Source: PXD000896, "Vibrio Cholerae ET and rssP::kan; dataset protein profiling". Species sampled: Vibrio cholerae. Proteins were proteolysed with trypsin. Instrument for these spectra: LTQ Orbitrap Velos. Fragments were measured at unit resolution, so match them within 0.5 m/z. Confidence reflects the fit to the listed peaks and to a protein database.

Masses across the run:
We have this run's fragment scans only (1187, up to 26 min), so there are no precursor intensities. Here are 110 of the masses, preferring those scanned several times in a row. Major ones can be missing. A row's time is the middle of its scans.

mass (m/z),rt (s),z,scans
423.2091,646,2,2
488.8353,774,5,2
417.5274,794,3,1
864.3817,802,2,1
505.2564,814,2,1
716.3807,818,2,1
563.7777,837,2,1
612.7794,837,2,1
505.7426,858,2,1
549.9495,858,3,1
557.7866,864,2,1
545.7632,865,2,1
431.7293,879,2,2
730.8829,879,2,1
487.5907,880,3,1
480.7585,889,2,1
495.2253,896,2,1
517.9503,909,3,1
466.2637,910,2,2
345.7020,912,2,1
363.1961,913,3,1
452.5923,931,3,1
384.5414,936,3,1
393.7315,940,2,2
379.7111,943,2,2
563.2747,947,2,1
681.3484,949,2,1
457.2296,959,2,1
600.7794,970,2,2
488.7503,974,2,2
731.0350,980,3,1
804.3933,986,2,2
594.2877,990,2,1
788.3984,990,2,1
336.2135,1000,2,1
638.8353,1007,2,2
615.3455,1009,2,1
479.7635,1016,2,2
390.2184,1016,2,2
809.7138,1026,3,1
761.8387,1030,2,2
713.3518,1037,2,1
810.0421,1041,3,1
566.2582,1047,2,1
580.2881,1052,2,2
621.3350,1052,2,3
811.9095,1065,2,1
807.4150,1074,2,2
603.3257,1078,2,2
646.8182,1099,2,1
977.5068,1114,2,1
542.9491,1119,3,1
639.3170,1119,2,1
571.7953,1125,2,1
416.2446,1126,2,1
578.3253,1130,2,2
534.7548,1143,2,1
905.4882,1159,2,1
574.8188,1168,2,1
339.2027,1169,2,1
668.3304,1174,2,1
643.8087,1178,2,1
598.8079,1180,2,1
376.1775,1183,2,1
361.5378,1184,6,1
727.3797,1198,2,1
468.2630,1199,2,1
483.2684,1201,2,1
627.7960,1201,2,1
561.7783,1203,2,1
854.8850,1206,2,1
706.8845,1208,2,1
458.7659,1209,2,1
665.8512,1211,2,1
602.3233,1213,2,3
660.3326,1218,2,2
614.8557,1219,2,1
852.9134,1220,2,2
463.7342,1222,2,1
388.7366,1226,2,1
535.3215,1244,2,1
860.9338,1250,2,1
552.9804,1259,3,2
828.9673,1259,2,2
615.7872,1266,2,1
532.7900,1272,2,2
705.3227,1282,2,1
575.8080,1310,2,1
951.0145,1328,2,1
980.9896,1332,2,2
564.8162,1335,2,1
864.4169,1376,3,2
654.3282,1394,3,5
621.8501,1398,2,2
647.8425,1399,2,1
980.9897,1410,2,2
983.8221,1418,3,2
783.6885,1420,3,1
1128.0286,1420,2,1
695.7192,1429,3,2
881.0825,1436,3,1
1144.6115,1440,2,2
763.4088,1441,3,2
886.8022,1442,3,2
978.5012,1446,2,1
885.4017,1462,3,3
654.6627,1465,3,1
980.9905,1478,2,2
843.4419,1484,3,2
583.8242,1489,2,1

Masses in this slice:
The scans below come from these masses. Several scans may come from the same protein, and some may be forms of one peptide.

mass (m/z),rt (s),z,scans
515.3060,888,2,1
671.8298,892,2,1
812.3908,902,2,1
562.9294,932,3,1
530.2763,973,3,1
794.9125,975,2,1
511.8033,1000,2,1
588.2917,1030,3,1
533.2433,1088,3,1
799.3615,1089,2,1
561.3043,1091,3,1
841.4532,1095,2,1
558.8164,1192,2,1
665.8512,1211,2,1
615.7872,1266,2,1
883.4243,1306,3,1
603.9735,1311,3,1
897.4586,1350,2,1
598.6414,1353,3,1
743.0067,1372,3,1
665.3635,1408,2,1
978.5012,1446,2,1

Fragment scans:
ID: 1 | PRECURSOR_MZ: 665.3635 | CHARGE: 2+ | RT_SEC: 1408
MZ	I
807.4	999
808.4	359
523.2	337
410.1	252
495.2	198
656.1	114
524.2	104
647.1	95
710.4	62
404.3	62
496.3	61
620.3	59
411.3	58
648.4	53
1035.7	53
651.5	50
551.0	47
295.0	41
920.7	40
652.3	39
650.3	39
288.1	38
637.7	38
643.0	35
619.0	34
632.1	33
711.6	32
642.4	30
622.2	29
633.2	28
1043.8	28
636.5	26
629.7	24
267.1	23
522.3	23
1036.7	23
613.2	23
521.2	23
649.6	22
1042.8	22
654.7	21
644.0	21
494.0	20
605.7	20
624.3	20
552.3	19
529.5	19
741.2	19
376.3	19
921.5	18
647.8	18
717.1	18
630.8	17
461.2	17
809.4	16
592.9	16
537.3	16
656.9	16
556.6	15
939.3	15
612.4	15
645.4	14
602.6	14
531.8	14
Best candidate: FFDLPPPLDIR
Estimated confidence: firm, 99%
Also possible: none
Protein: Serine protease (A0A2P1E041)
Peak annotations: 288.1 = y2, 613.2 = y5, 710.4 = y6, 807.4 = y7, 404.3 = y7++, 920.7 = y8, 295.0 = b2, 410.1 = b3, 523.2 = b4, 620.3 = b5, 267.1 = a2, 495.2 = a4, 656.1 = p-H2O++, 411.3 = b3 M+1, 524.2 = b4 M+1, 711.6 = y6 M+1, 808.4 = y7 M+1, 921.5 = y8 M+1

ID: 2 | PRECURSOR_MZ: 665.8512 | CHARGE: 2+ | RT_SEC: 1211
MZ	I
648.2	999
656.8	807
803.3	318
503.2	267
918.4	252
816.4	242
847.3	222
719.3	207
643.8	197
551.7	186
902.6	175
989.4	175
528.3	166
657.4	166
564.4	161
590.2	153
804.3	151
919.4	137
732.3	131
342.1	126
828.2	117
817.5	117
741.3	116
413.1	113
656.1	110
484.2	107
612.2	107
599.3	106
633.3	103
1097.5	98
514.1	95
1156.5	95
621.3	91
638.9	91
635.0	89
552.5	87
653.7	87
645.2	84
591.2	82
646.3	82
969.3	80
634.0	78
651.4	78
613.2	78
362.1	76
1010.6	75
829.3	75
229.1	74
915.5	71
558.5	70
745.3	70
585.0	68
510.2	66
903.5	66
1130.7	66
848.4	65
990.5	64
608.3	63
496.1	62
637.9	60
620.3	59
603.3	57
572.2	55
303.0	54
Best candidate: DLLAAQESSLQR
Estimated confidence: firm, 99%
Also possible: none
Protein: CBS domain-containing protein (D6U24_13150, A0A2A1YTK6)
Peak annotations: 303.0 = y2, 503.2 = y4, 590.2 = y5, 719.3 = y6, 847.3 = y7, 918.4 = y8, 989.4 = y9, 551.7 = y10++, 608.3 = y11++, 229.1 = b2, 342.1 = b3, 413.1 = b4, 484.2 = b5, 612.2 = b6, 741.3 = b7, 915.5 = b9, 1156.5 = b11, 572.2 = y5-H2O, 656.8 = p-H2O++, 848.4 = y7 M+1, 919.4 = y8 M+1, 990.5 = y9 M+1

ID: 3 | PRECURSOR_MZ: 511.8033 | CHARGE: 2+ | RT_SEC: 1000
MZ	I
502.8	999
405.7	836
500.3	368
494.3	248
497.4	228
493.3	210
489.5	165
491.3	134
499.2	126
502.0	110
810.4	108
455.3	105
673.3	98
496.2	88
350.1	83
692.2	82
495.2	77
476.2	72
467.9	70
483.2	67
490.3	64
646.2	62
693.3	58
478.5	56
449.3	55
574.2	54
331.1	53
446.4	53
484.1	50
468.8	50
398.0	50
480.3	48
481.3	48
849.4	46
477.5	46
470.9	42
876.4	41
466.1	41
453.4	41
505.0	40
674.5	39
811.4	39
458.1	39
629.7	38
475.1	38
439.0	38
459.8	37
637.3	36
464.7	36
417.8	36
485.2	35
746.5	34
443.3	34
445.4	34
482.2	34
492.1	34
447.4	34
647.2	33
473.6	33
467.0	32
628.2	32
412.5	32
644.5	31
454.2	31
Best candidate: LVHVQDIAK
Estimated confidence: firm, 99%
Also possible: none
Protein: Flavodoxin (fld1, A0A085T926)
Peak annotations: 331.1 = y3, 574.2 = y5, 673.3 = y6, 810.4 = y7, 405.7 = y7++, 455.3 = y8++, 350.1 = b3, 449.3 = b4, 692.2 = b6, 876.4 = b8, 502.8 = p-H2O++, 811.4 = y7 M+1

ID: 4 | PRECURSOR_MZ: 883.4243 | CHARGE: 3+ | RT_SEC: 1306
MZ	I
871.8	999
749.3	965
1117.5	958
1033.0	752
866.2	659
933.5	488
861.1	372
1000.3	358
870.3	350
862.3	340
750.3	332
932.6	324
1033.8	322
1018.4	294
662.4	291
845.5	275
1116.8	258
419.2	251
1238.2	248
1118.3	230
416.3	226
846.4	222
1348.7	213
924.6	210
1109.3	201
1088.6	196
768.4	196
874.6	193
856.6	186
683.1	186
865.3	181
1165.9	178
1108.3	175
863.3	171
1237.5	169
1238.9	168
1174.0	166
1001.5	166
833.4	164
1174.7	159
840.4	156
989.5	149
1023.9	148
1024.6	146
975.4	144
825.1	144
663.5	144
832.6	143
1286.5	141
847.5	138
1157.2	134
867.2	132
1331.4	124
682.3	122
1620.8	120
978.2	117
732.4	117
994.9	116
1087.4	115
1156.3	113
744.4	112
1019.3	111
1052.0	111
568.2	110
Best candidate: NANDGISIAQTAEGAM(+15.99)NETTNILQR
Estimated confidence: firm, 99%
Also possible: none
Protein: Flagellin D (flaD, P0C6C6) (or a close relative)
Peak annotations: 416.3 = y3, 744.4 = y6, 845.5 = y7, 1088.6 = y9, 682.3 = y12++, 932.6 = y17++, 989.5 = y18++, 856.6 = b9, 1174.0 = b23++, 1237.5 = b24++, 568.2 = b6-NH3, 768.4 = b8-NH3, 1117.5 = y21++ or b22++

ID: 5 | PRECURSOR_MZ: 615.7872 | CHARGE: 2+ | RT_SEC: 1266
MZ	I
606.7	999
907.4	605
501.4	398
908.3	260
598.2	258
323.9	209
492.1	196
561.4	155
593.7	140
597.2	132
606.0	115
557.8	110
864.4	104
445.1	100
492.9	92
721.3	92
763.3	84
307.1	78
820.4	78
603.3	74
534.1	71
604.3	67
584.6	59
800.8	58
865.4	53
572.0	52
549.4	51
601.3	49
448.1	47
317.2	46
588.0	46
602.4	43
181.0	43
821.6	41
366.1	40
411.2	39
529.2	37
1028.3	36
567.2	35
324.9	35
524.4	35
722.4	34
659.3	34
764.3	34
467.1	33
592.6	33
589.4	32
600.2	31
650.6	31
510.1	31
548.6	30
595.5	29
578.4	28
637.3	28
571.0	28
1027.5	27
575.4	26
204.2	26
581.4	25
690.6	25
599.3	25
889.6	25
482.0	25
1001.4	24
Best candidate: YC(+57.02)SVC(+57.02)LMLGK
Estimated confidence: firm, 99%
Also possible: none
Protein: OsmC family protein (EYB64_06670, A0A7Z8DTY4)
Peak annotations: 204.2 = y2, 317.2 = y3, 561.4 = y5, 721.3 = y6, 820.4 = y7, 907.4 = y8, 323.9 = b2, 510.1 = b4, 1027.5 = b8, 445.1 = y8-H2O++, 492.1 = b4-H2O, 606.7 = p-H2O++, 722.4 = y6 M+1, 821.6 = y7 M+1, 908.3 = y8 M+1

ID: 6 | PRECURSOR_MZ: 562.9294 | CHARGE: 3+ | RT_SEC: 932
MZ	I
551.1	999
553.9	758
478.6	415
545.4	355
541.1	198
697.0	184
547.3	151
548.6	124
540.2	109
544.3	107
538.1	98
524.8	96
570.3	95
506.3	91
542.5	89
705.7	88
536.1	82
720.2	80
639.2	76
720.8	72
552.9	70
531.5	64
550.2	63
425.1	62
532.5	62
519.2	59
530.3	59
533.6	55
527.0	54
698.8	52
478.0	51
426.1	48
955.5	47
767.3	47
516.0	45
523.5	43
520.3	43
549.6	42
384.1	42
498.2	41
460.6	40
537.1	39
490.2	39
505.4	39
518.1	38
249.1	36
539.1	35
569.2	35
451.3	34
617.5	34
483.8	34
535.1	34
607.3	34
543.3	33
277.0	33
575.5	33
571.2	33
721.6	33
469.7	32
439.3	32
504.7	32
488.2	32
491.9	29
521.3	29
Best candidate: YLTGATNAQQTSM(+15.99)ER
Estimated confidence: firm, 99%
Also possible: none
Protein: Flagellin D (flaD, P0C6C6)
Peak annotations: 538.1 = y4, 639.2 = y5, 767.3 = y6, 483.8 = y8++, 541.1 = y9++, 705.7 = y13++, 277.0 = b2, 506.3 = b5, 607.3 = b6, 524.8 = b10++, 697.0 = y13-H2O++, 488.2 = b5-H2O, 539.1 = y4 M+1

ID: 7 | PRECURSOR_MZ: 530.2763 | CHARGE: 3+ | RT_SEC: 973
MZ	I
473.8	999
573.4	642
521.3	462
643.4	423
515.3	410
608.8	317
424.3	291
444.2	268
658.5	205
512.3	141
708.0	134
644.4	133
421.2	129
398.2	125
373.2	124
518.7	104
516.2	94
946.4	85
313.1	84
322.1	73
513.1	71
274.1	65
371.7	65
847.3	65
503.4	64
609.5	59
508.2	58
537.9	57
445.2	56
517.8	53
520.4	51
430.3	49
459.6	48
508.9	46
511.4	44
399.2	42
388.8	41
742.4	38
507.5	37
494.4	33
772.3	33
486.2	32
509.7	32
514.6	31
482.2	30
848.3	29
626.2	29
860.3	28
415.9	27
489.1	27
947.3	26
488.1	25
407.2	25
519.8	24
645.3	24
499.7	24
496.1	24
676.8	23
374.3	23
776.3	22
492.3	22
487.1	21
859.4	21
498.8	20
Best candidate: VHHDASEAVQAAVVR
Estimated confidence: firm, 99%
Also possible: none
Protein: DNA-binding protein inhibitor Id-2-like protein (ERS013165_01462, A0A0E3W7S2)
Peak annotations: 274.1 = y2, 373.2 = y3, 444.2 = y4, 515.3 = y5, 643.4 = y6, 742.4 = y7, 371.7 = y7++, 407.2 = y8++, 676.8 = y13++, 489.1 = b4, 776.3 = b7, 847.3 = b8, 424.3 = b8++, 946.4 = b9, 473.8 = b9++, 573.4 = b11++, 658.5 = b13++, 708.0 = b14++, 608.8 = b12++ or y12++, 445.2 = y4 M+1, 516.2 = y5 M+1, 644.4 = y6 M+1, 848.3 = b8 M+1, 947.3 = b9 M+1

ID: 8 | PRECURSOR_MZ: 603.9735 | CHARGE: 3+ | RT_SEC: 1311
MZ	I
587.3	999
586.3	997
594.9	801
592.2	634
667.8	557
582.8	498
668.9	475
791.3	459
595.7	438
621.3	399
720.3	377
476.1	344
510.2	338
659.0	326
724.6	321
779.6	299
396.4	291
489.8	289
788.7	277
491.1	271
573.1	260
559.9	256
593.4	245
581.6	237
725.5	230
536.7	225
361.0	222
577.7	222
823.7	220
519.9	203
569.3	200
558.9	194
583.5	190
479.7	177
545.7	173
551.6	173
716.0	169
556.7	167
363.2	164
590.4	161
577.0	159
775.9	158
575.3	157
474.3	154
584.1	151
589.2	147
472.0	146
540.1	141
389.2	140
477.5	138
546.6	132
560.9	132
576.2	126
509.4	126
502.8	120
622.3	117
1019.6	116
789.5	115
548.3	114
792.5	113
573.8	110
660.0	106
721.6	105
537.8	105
Best candidate: SFQIGADNGEAVM(+15.99)LTLK
Estimated confidence: firm, 99%
Also possible: none
Protein: Flagellin D (flaD, P0C6C6)
Peak annotations: 474.3 = y4, 621.3 = y5, 720.3 = y6, 791.3 = y7, 667.8 = y13++, 724.6 = y14++, 363.2 = b3, 476.1 = b4, 510.2 = b10++, 545.7 = b11++, 775.9 = b15++, 361.0 = y3 or y6++, 586.3 = b12-H2O++ or b6-H2O, 594.9 = b12++ or y11-H2O++, 622.3 = y5 M+1, 792.5 = y7 M+1

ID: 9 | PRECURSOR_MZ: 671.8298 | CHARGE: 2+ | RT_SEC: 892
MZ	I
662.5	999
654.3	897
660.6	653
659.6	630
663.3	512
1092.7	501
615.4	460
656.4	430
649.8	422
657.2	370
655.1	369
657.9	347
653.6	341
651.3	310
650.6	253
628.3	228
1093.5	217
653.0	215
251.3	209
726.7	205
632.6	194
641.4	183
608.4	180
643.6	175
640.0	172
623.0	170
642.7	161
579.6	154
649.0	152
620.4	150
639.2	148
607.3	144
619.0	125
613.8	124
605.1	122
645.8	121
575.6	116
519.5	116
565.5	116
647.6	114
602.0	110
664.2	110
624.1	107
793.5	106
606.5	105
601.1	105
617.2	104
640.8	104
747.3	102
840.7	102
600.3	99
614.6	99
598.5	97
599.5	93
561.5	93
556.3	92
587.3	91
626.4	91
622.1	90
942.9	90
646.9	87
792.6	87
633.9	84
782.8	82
Best candidate: IHGC(+57.02)TAQLSAER
Estimated confidence: good, 90%
Also possible: none
Protein: OsmC family protein (EYB64_06670, A0A7Z8DTY4)
Peak annotations: 575.6 = y5, 1092.7 = y10, 615.4 = y11++, 251.3 = b2, 662.5 = p-H2O++

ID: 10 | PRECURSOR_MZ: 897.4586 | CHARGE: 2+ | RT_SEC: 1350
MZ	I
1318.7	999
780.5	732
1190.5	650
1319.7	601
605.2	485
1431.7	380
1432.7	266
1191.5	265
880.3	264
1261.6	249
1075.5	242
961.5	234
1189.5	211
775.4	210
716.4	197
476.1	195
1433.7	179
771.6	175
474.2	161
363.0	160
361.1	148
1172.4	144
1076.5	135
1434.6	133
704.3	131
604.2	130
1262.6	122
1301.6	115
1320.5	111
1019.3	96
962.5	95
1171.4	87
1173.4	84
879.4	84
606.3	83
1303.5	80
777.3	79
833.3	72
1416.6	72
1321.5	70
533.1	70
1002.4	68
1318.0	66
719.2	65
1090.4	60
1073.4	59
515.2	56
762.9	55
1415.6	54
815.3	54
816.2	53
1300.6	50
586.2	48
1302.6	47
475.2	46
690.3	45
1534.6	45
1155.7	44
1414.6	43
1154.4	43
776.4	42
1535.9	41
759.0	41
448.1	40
Against scan 8, this peptide measures about 16.00 Da lighter. The peaks in common include scan 8's b3, b4 and y4. Shifted by that mass, divided by the ion's charge: that scan's y5 to 605.2, y6 to 704.3, y7 to 775.4, y14++ to 716.4.
Best candidate: SFQIGADNGEAVMLTLK
Estimated confidence: firm, 99%
Also possible: none
Protein: Flagellin D (flaD, P0C6C6)
Peak annotations: 361.1 = y3, 474.2 = y4, 605.2 = y5, 704.3 = y6, 775.4 = y7, 961.5 = y9, 1075.5 = y10, 1190.5 = y11, 1261.6 = y12, 1318.7 = y13, 1431.7 = y14, 716.4 = y14++, 780.5 = y15++, 363.0 = b3, 476.1 = b4, 533.1 = b5, 604.2 = b6, 719.2 = b7, 833.3 = b8, 1019.3 = b10, 1090.4 = b11, 1189.5 = b12, 1320.5 = b13, 1534.6 = b15, 1300.6 = y13-H2O, 1301.6 = y13-NH3, 1414.6 = y14-NH3, 771.6 = y15-H2O++, 515.2 = b5-H2O, 586.2 = b6-H2O, 815.3 = b8-H2O, 1002.4 = b10-NH3, 1073.4 = b11-NH3, 1171.4 = b12-H2O, 1172.4 = b12-NH3, 1303.5 = b13-NH3, 1415.6 = b14-H2O, 1416.6 = b14-NH3, 448.1 = a4, 475.2 = y4 M+1, 606.3 = y5 M+1, 776.4 = y7 M+1, 962.5 = y9 M+1, 1076.5 = y10 M+1, 1191.5 = y11 M+1, 1262.6 = y12 M+1, 1319.7 = y13 M+1, 1321.5 = b13 M+1, 1432.7 = y14 M+1

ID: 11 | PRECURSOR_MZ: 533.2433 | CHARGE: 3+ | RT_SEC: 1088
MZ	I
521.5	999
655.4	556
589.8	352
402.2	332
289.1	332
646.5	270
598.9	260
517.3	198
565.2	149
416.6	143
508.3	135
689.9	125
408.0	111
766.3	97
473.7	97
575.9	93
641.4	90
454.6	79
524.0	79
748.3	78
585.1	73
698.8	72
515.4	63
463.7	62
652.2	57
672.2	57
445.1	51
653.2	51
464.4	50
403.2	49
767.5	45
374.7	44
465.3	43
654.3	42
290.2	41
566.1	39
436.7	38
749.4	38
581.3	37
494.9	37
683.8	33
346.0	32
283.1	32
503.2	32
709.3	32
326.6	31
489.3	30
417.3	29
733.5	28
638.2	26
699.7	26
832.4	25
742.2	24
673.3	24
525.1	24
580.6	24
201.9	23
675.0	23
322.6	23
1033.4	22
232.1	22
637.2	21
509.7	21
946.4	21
Best candidate: NSSHVFC(+57.02)GGSYLGGR
Estimated confidence: firm, 99%
Also possible: none
Protein: Serine protease (A0A2P1E041)
Peak annotations: 232.1 = y2, 402.2 = y4, 565.2 = y5, 283.1 = y5++, 652.2 = y6, 709.3 = y7, 766.3 = y8, 463.7 = y9++, 698.8 = y13++, 742.2 = y14++, 672.2 = b6, 832.4 = b7, 416.6 = b7++, 445.1 = b8++, 946.4 = b9, 473.7 = b9++, 1033.4 = b10, 517.3 = b10++, 598.9 = b11++, 683.8 = b13++, 748.3 = y8-H2O, 689.9 = y13-H2O++, 508.3 = b10-H2O++, 589.8 = b11-H2O++, 289.1 = y3 or b3, 655.4 = y12++ or b12++, 403.2 = y4 M+1, 566.1 = y5 M+1, 673.3 = b6 M+1, 749.4 = y8-H2O M+1, 767.5 = y8 M+1

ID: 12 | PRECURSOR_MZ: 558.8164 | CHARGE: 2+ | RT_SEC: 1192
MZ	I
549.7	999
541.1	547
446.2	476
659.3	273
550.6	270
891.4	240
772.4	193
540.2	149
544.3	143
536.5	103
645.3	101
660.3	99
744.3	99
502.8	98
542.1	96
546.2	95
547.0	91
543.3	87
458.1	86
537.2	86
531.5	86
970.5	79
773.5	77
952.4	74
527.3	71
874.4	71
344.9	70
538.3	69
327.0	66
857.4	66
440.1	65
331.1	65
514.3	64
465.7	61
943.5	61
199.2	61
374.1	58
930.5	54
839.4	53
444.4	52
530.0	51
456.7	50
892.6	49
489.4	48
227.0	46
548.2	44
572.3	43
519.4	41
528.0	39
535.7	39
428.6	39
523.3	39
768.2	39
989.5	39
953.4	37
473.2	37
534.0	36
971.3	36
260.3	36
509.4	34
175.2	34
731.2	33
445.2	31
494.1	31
Best candidate: ADGTLSQIALK
Estimated confidence: firm, 99%
Also possible: none
Protein: Amino acid ABC transporter substrate-binding protein (FXE67_00245, A0A6N1QGG9)
Peak annotations: 260.3 = y2, 331.1 = y3, 444.4 = y4, 572.3 = y5, 659.3 = y6, 772.4 = y7, 930.5 = y9, 344.9 = b4, 458.1 = b5, 857.4 = b9, 970.5 = b10, 327.0 = b4-H2O, 440.1 = b5-H2O, 527.3 = b6-H2O, 768.2 = b8-H2O, 839.4 = b9-H2O, 952.4 = b10-H2O, 645.3 = a7, 549.7 = p-H2O++, 660.3 = y6 M+1, 773.5 = y7 M+1, 971.3 = b10 M+1

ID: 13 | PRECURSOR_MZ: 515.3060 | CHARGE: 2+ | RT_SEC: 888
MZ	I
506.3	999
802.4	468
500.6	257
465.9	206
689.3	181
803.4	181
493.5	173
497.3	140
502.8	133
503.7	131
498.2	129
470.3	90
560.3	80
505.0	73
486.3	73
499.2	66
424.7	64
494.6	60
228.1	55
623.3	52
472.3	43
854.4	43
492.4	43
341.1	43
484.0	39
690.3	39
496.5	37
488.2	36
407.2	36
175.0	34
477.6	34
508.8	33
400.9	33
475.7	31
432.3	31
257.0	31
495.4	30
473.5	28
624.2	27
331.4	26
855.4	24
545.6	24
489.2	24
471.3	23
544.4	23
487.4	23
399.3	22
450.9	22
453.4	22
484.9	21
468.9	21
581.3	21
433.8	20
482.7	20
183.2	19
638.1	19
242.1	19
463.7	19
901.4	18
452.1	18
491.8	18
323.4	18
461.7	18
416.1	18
Best candidate: VKLEQTGVR
Estimated confidence: firm, 99%
Also possible: none
Protein: Succinate--CoA ligase [ADP-forming] subunit alpha (sucD, A0A655NSB7)
Peak annotations: 175.0 = y1, 432.3 = y4, 560.3 = y5, 689.3 = y6, 802.4 = y7, 465.9 = y8++, 228.1 = b2, 341.1 = b3, 470.3 = b4, 855.4 = b8, 581.3 = b5-NH3, 506.3 = p-H2O++, 471.3 = b4 M+1, 690.3 = y6 M+1, 803.4 = y7 M+1

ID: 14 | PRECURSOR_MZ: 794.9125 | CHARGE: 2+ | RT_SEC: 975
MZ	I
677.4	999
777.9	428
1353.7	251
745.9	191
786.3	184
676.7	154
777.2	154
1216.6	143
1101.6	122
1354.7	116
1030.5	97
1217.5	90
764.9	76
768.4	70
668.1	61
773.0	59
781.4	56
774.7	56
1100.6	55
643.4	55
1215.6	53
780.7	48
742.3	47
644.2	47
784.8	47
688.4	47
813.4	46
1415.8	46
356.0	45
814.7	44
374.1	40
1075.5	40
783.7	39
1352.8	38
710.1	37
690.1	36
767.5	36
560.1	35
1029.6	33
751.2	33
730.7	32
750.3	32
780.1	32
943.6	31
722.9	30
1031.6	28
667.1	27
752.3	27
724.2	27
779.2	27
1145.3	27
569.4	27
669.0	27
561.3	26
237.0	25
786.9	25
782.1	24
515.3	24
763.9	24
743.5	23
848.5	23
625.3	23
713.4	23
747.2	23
The same neutral mass as scan 7, in a different charge state and at about the same time. Recurring here: scan 7's y5, y6 and y13++.
Best candidate: VHHDASEAVQAAVVR
Estimated confidence: firm, 99%
Also possible: none
Protein: DNA-binding protein inhibitor Id-2-like protein (ERS013165_01462, A0A0E3W7S2)
Peak annotations: 515.3 = y5, 643.4 = y6, 1029.6 = y10, 1100.6 = y11, 1215.6 = y12, 676.7 = y13++, 237.0 = b2, 374.1 = b3, 560.1 = b5, 1216.6 = b12, 625.3 = y6-H2O, 1217.5 = b12 M+1

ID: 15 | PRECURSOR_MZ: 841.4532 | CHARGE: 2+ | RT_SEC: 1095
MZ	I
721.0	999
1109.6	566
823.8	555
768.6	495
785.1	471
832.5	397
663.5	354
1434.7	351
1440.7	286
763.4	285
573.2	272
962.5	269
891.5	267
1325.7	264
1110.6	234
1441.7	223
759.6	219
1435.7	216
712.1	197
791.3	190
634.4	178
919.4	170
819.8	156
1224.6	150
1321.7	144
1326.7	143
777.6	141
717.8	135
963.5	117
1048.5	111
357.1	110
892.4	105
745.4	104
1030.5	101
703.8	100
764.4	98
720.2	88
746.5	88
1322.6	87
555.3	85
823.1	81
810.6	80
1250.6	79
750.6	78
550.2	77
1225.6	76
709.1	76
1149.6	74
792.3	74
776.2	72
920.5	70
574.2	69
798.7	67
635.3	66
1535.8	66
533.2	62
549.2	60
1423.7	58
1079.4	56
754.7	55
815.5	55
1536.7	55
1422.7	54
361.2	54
Best candidate: IKDTDFAKETTALTK
Estimated confidence: firm, 99%
Also possible: none
Protein: Flagellin D (flaD, P0C6C6) (or a close relative)
Peak annotations: 361.2 = y3, 533.2 = y5, 634.4 = y6, 763.4 = y7, 891.5 = y8, 962.5 = y9, 1109.6 = y10, 1224.6 = y11, 1325.7 = y12, 663.5 = y12++, 1440.7 = y13, 721.0 = y13++, 785.1 = y14++, 357.1 = b3, 573.2 = b5, 720.2 = b6, 791.3 = b7, 919.4 = b8, 1048.5 = b9, 1149.6 = b10, 1250.6 = b11, 1321.7 = b12, 1434.7 = b13, 717.8 = b13++, 1535.8 = b14, 768.6 = b14++, 745.4 = y7-H2O, 1422.7 = y13-H2O, 1423.7 = y13-NH3, 712.1 = y13-H2O++, 555.3 = b5-H2O, 1030.5 = b9-H2O, 832.5 = p-H2O++, 574.2 = b5 M+1, 635.3 = y6 M+1, 764.4 = y7 M+1, 792.3 = b7 M+1, 892.4 = y8 M+1, 920.5 = b8 M+1, 963.5 = y9 M+1, 1110.6 = y10 M+1, 1225.6 = y11 M+1, 1322.6 = b12 M+1, 1326.7 = y12 M+1, 1435.7 = b13 M+1, 1441.7 = y13 M+1, 1536.7 = b14 M+1

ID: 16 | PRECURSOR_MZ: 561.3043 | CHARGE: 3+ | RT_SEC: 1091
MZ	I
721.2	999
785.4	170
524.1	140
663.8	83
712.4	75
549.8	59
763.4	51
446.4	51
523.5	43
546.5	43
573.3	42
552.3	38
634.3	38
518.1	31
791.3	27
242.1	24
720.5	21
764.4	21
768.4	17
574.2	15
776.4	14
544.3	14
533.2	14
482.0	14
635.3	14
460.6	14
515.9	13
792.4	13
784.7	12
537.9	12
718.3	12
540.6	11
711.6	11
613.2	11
Same neutral mass as scan 15, at another charge and at about the same time. Shared peaks include scan 15's b5, b6, b7, y6, y7, y12++ and y13++.
Best candidate: IKDTDFAKETTALTK
Estimated confidence: firm, 99%
Also possible: none
Protein: Flagellin D (flaD, P0C6C6) (or a close relative)
Peak annotations: 634.3 = y6, 763.4 = y7, 446.4 = y8++, 663.8 = y12++, 721.2 = y13++, 242.1 = b2, 573.3 = b5, 720.5 = b6, 791.3 = b7, 546.5 = y10-H2O++, 574.2 = b5 M+1, 635.3 = y6 M+1, 764.4 = y7 M+1, 792.4 = b7 M+1

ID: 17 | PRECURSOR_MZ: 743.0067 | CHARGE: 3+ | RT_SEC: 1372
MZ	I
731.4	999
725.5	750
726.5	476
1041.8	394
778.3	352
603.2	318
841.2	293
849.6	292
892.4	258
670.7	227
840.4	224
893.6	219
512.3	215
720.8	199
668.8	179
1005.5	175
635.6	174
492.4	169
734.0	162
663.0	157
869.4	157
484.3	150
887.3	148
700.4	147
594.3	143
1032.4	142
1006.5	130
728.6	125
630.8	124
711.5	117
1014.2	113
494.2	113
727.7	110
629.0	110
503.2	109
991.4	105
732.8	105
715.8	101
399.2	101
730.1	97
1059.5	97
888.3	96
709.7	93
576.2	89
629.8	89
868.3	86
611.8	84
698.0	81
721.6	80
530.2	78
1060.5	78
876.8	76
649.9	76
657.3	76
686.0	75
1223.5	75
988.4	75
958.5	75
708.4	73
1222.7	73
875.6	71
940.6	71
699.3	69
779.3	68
Best candidate: EGDDIEEVATYINGQTDMVK
Estimated confidence: firm, 99%
Also possible: none
Protein: Flagellin D (flaD, P0C6C6)
Peak annotations: 492.4 = y4, 778.3 = y7, 892.4 = y8, 1005.5 = y9, 503.2 = y9++, 635.6 = y11++, 670.7 = y12++, 849.6 = y15++, 530.2 = b5, 887.3 = b8, 958.5 = b9, 1059.5 = b10, 1222.7 = b11, 611.8 = b11++, 668.8 = b12++, 725.5 = b13++, 868.3 = b16++, 991.4 = b18++, 988.4 = y9-NH3, 711.5 = y13-H2O++, 399.2 = b4-H2O, 512.3 = b5-H2O, 869.4 = b8-H2O, 603.2 = b11-H2O++, 779.3 = y7 M+1, 888.3 = b8 M+1, 1006.5 = y9 M+1, 1060.5 = b10 M+1

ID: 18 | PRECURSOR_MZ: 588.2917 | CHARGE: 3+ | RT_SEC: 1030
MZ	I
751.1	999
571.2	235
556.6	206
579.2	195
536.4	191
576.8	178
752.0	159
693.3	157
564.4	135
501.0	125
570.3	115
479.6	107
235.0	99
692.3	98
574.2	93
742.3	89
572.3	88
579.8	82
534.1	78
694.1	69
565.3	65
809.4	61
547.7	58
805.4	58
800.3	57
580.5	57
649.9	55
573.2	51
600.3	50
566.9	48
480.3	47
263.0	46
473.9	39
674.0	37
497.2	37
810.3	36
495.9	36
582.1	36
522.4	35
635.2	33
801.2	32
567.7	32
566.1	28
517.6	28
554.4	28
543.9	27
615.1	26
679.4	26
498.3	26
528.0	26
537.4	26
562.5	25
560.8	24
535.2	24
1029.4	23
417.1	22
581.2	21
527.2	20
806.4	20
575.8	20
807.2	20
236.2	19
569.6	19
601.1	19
Best candidate: YVDSHRAELGAFQNR
Estimated confidence: firm, 99%
Also possible: none
Protein: Flagellin D (flaD, P0C6C6) (or a close relative)
Peak annotations: 417.1 = y3, 564.4 = y4, 635.2 = y5, 692.3 = y6, 805.4 = y7, 649.9 = y11++, 693.3 = y12++, 751.1 = y13++, 501.0 = y13+++, 263.0 = b2, 479.6 = b8++, 536.4 = b9++, 600.3 = b11++, 235.0 = a2, 574.2 = a5, 742.3 = y13-H2O++ or y13-NH3++, 565.3 = y4 M+1, 806.4 = y7 M+1

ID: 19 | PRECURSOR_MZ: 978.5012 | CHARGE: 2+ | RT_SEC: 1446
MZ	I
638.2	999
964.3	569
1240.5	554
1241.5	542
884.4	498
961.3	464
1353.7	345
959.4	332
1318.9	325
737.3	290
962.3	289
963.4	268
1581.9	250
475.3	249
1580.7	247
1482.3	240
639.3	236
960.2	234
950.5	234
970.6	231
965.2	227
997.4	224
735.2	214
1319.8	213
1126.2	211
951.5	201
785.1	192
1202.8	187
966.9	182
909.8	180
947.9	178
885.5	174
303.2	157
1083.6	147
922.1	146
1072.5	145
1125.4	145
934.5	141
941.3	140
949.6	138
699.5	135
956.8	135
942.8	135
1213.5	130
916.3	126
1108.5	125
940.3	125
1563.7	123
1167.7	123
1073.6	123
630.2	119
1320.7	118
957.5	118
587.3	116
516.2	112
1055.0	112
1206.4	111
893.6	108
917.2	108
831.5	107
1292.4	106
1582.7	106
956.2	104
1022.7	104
Best candidate: LSSSEVLDQLFVYVNDK
Estimated confidence: firm, 99%
Also possible: none
Protein: Serine protease (A0A2P1E041)
Peak annotations: 475.3 = y4, 638.2 = y5, 737.3 = y6, 884.4 = y7, 997.4 = y8, 1240.5 = y10, 1353.7 = y11, 922.1 = y16++, 831.5 = b8, 959.4 = b9, 1072.5 = b10, 1580.7 = b14, 1108.5 = y9-NH3, 1563.7 = b14-NH3 or y13-H2O, 639.3 = y5 M+1, 885.5 = y7 M+1, 1073.6 = b10 M+1, 1241.5 = y10 M+1

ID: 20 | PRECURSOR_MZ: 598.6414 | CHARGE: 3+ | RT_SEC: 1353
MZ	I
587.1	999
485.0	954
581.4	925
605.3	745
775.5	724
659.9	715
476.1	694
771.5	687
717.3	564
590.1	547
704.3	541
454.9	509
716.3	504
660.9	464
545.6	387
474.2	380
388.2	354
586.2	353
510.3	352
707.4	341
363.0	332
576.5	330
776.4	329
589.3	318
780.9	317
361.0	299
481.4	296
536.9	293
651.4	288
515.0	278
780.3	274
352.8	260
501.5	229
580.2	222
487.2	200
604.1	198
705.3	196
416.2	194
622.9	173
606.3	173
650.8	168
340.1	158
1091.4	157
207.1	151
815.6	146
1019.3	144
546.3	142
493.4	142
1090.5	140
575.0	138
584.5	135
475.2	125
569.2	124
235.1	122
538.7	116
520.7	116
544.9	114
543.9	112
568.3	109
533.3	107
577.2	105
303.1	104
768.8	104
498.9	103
The same neutral mass as scan 10, at another charge and at about the same time. Shared peaks include that scan's b11, y3, y4, y5, y6, y7, y14++ and y15++.
Best candidate: SFQIGADNGEAVMLTLK
Estimated confidence: firm, 99%
Also possible: none
Protein: Flagellin D (flaD, P0C6C6)
Peak annotations: 361.0 = y3, 474.2 = y4, 605.3 = y5, 704.3 = y6, 352.8 = y6++, 775.5 = y7, 388.2 = y7++, 481.4 = y9++, 538.7 = y10++, 659.9 = y13++, 716.3 = y14++, 780.3 = y15++, 235.1 = b2, 363.0 = b3, 476.1 = b4, 533.3 = b5, 604.1 = b6, 1019.3 = b10, 510.3 = b10++, 1090.5 = b11, 545.6 = b11++, 717.3 = b14++, 650.8 = y13-H2O++, 536.9 = b11-H2O++, 207.1 = a2, 586.2 = b6-H2O or b12-H2O++, 475.2 = y4 M+1, 606.3 = y5 M+1, 705.3 = y6 M+1, 776.4 = y7 M+1

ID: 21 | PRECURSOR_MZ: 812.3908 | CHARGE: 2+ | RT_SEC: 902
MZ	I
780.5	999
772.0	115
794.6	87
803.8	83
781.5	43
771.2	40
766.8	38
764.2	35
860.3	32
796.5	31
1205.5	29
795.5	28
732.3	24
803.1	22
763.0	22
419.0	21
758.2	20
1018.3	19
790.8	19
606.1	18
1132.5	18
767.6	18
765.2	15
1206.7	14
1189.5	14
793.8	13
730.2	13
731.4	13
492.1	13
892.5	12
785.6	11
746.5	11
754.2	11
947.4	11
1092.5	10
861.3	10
Best candidate: M(+15.99)RDLSLQSANGSNSK
Estimated confidence: good, 90%
Also possible: none
Protein: Flagellin D (flaD, P0C6C6) (or a close relative)
Peak annotations: 492.1 = y5, 606.1 = y6, 764.2 = y8, 1205.5 = y12, 419.0 = b3, 732.3 = b6, 860.3 = b7, 947.4 = b8, 1189.5 = b11, 803.1 = p-H2O++, 765.2 = y8 M+1, 861.3 = b7 M+1

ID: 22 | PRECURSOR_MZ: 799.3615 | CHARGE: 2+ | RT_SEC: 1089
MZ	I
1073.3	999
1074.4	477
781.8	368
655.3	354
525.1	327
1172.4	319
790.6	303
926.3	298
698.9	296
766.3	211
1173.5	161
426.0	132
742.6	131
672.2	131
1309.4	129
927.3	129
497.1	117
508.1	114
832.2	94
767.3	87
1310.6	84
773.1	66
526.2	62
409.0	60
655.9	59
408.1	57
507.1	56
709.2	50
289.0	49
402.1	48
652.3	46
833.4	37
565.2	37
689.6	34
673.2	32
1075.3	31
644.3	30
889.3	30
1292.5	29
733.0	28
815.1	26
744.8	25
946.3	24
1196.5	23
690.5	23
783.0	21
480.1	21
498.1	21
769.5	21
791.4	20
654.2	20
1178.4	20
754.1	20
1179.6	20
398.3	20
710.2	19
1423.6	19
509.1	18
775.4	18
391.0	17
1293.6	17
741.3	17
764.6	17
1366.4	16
Same neutral mass as scan 11, at another charge and at about the same time. Shared peaks include that scan's b9, y4, y5, y6, y7, y8, y13++ and y14++.
Best candidate: NSSHVFC(+57.02)GGSYLGGR
Estimated confidence: firm, 99%
Also possible: none
Protein: Serine protease (A0A2P1E041)
Peak annotations: 402.1 = y4, 565.2 = y5, 652.3 = y6, 709.2 = y7, 766.3 = y8, 926.3 = y9, 1073.3 = y10, 1172.4 = y11, 698.9 = y13++, 742.6 = y14++, 426.0 = b4, 525.1 = b5, 672.2 = b6, 832.2 = b7, 889.3 = b8, 946.3 = b9, 1196.5 = b11, 1366.4 = b13, 1423.6 = b14, 408.1 = b4-H2O, 409.0 = b4-NH3, 507.1 = b5-H2O, 508.1 = b5-NH3, 654.2 = b6-H2O, 815.1 = b7-NH3, 1178.4 = b11-H2O, 497.1 = a5, 644.3 = a6, 1309.4 = b12 or y12, 790.6 = p-H2O++, 509.1 = b5-NH3 M+1, 526.2 = b5 M+1, 673.2 = b6 M+1, 710.2 = y7 M+1, 767.3 = y8 M+1, 833.4 = b7 M+1, 927.3 = y9 M+1, 1074.4 = y10 M+1, 1173.5 = y11 M+1

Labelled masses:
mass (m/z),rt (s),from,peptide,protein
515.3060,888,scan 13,VKLEQTGVR,sucD
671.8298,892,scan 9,IHGC(+57.02)TAQLSAER,OsmC family protein (A0A7Z8DTY4)
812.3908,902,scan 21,M(+15.99)RDLSLQSANGSNSK,flaD (or a close relative)
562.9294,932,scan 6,YLTGATNAQQTSM(+15.99)ER,flaD
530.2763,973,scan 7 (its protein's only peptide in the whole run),VHHDASEAVQAAVVR,DNA-binding protein inhibitor Id-2-like protein (A0A0E3W7S2) (rests on one peptide)
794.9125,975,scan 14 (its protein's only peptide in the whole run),VHHDASEAVQAAVVR,DNA-binding protein inhibitor Id-2-like protein (A0A0E3W7S2) (rests on one peptide)
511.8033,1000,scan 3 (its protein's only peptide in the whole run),LVHVQDIAK,fld1 (rests on one peptide)
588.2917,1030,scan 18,YVDSHRAELGAFQNR,flaD (or a close relative)
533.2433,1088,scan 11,NSSHVFC(+57.02)GGSYLGGR,Serine protease (A0A2P1E041)
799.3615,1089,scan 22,NSSHVFC(+57.02)GGSYLGGR,Serine protease (A0A2P1E041)
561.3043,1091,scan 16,IKDTDFAKETTALTK,flaD (or a close relative)
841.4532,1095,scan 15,IKDTDFAKETTALTK,flaD (or a close relative)
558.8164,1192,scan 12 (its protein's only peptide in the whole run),ADGTLSQIALK,Amino acid ABC transporter substrate-binding protein (A0A6N1QGG9) (rests on one peptide)
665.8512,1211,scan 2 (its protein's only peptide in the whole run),DLLAAQESSLQR,CBS domain-containing protein (A0A2A1YTK6) (rests on one peptide)
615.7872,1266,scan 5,YC(+57.02)SVC(+57.02)LMLGK,OsmC family protein (A0A7Z8DTY4)
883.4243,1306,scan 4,NANDGISIAQTAEGAM(+15.99)NETTNILQR,flaD (or a close relative)
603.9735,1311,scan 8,SFQIGADNGEAVM(+15.99)LTLK,flaD
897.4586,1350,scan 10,SFQIGADNGEAVMLTLK,flaD
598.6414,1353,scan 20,SFQIGADNGEAVMLTLK,flaD
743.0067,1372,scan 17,EGDDIEEVATYINGQTDMVK,flaD
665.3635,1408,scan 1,FFDLPPPLDIR,Serine protease (A0A2P1E041)
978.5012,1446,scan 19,LSSSEVLDQLFVYVNDK,Serine protease (A0A2P1E041)

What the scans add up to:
- Scans 1, 11, 19 and 22: 3 peptides of Serine protease (A0A2P1E041). These scans cover residues 84-98, 471-487 and 539-549 of its 578 residues.
- Scans 4, 6, 8, 10, 15, 16, 17, 18, 20 and 21: 7 peptides of Flagellin D (flaD, P0C6C6). These scans cover residues 17-31, 67-106, 146-162, 215-234, 300-314 and 336-350 of its 377 residues. 4 of the peptides could also come from a close relative.
- Scans 5 and 9: 2 peptides of OsmC family protein (EYB64_06670, A0A7Z8DTY4). These scans cover residues 63-74 and 112-121 of its 134 residues.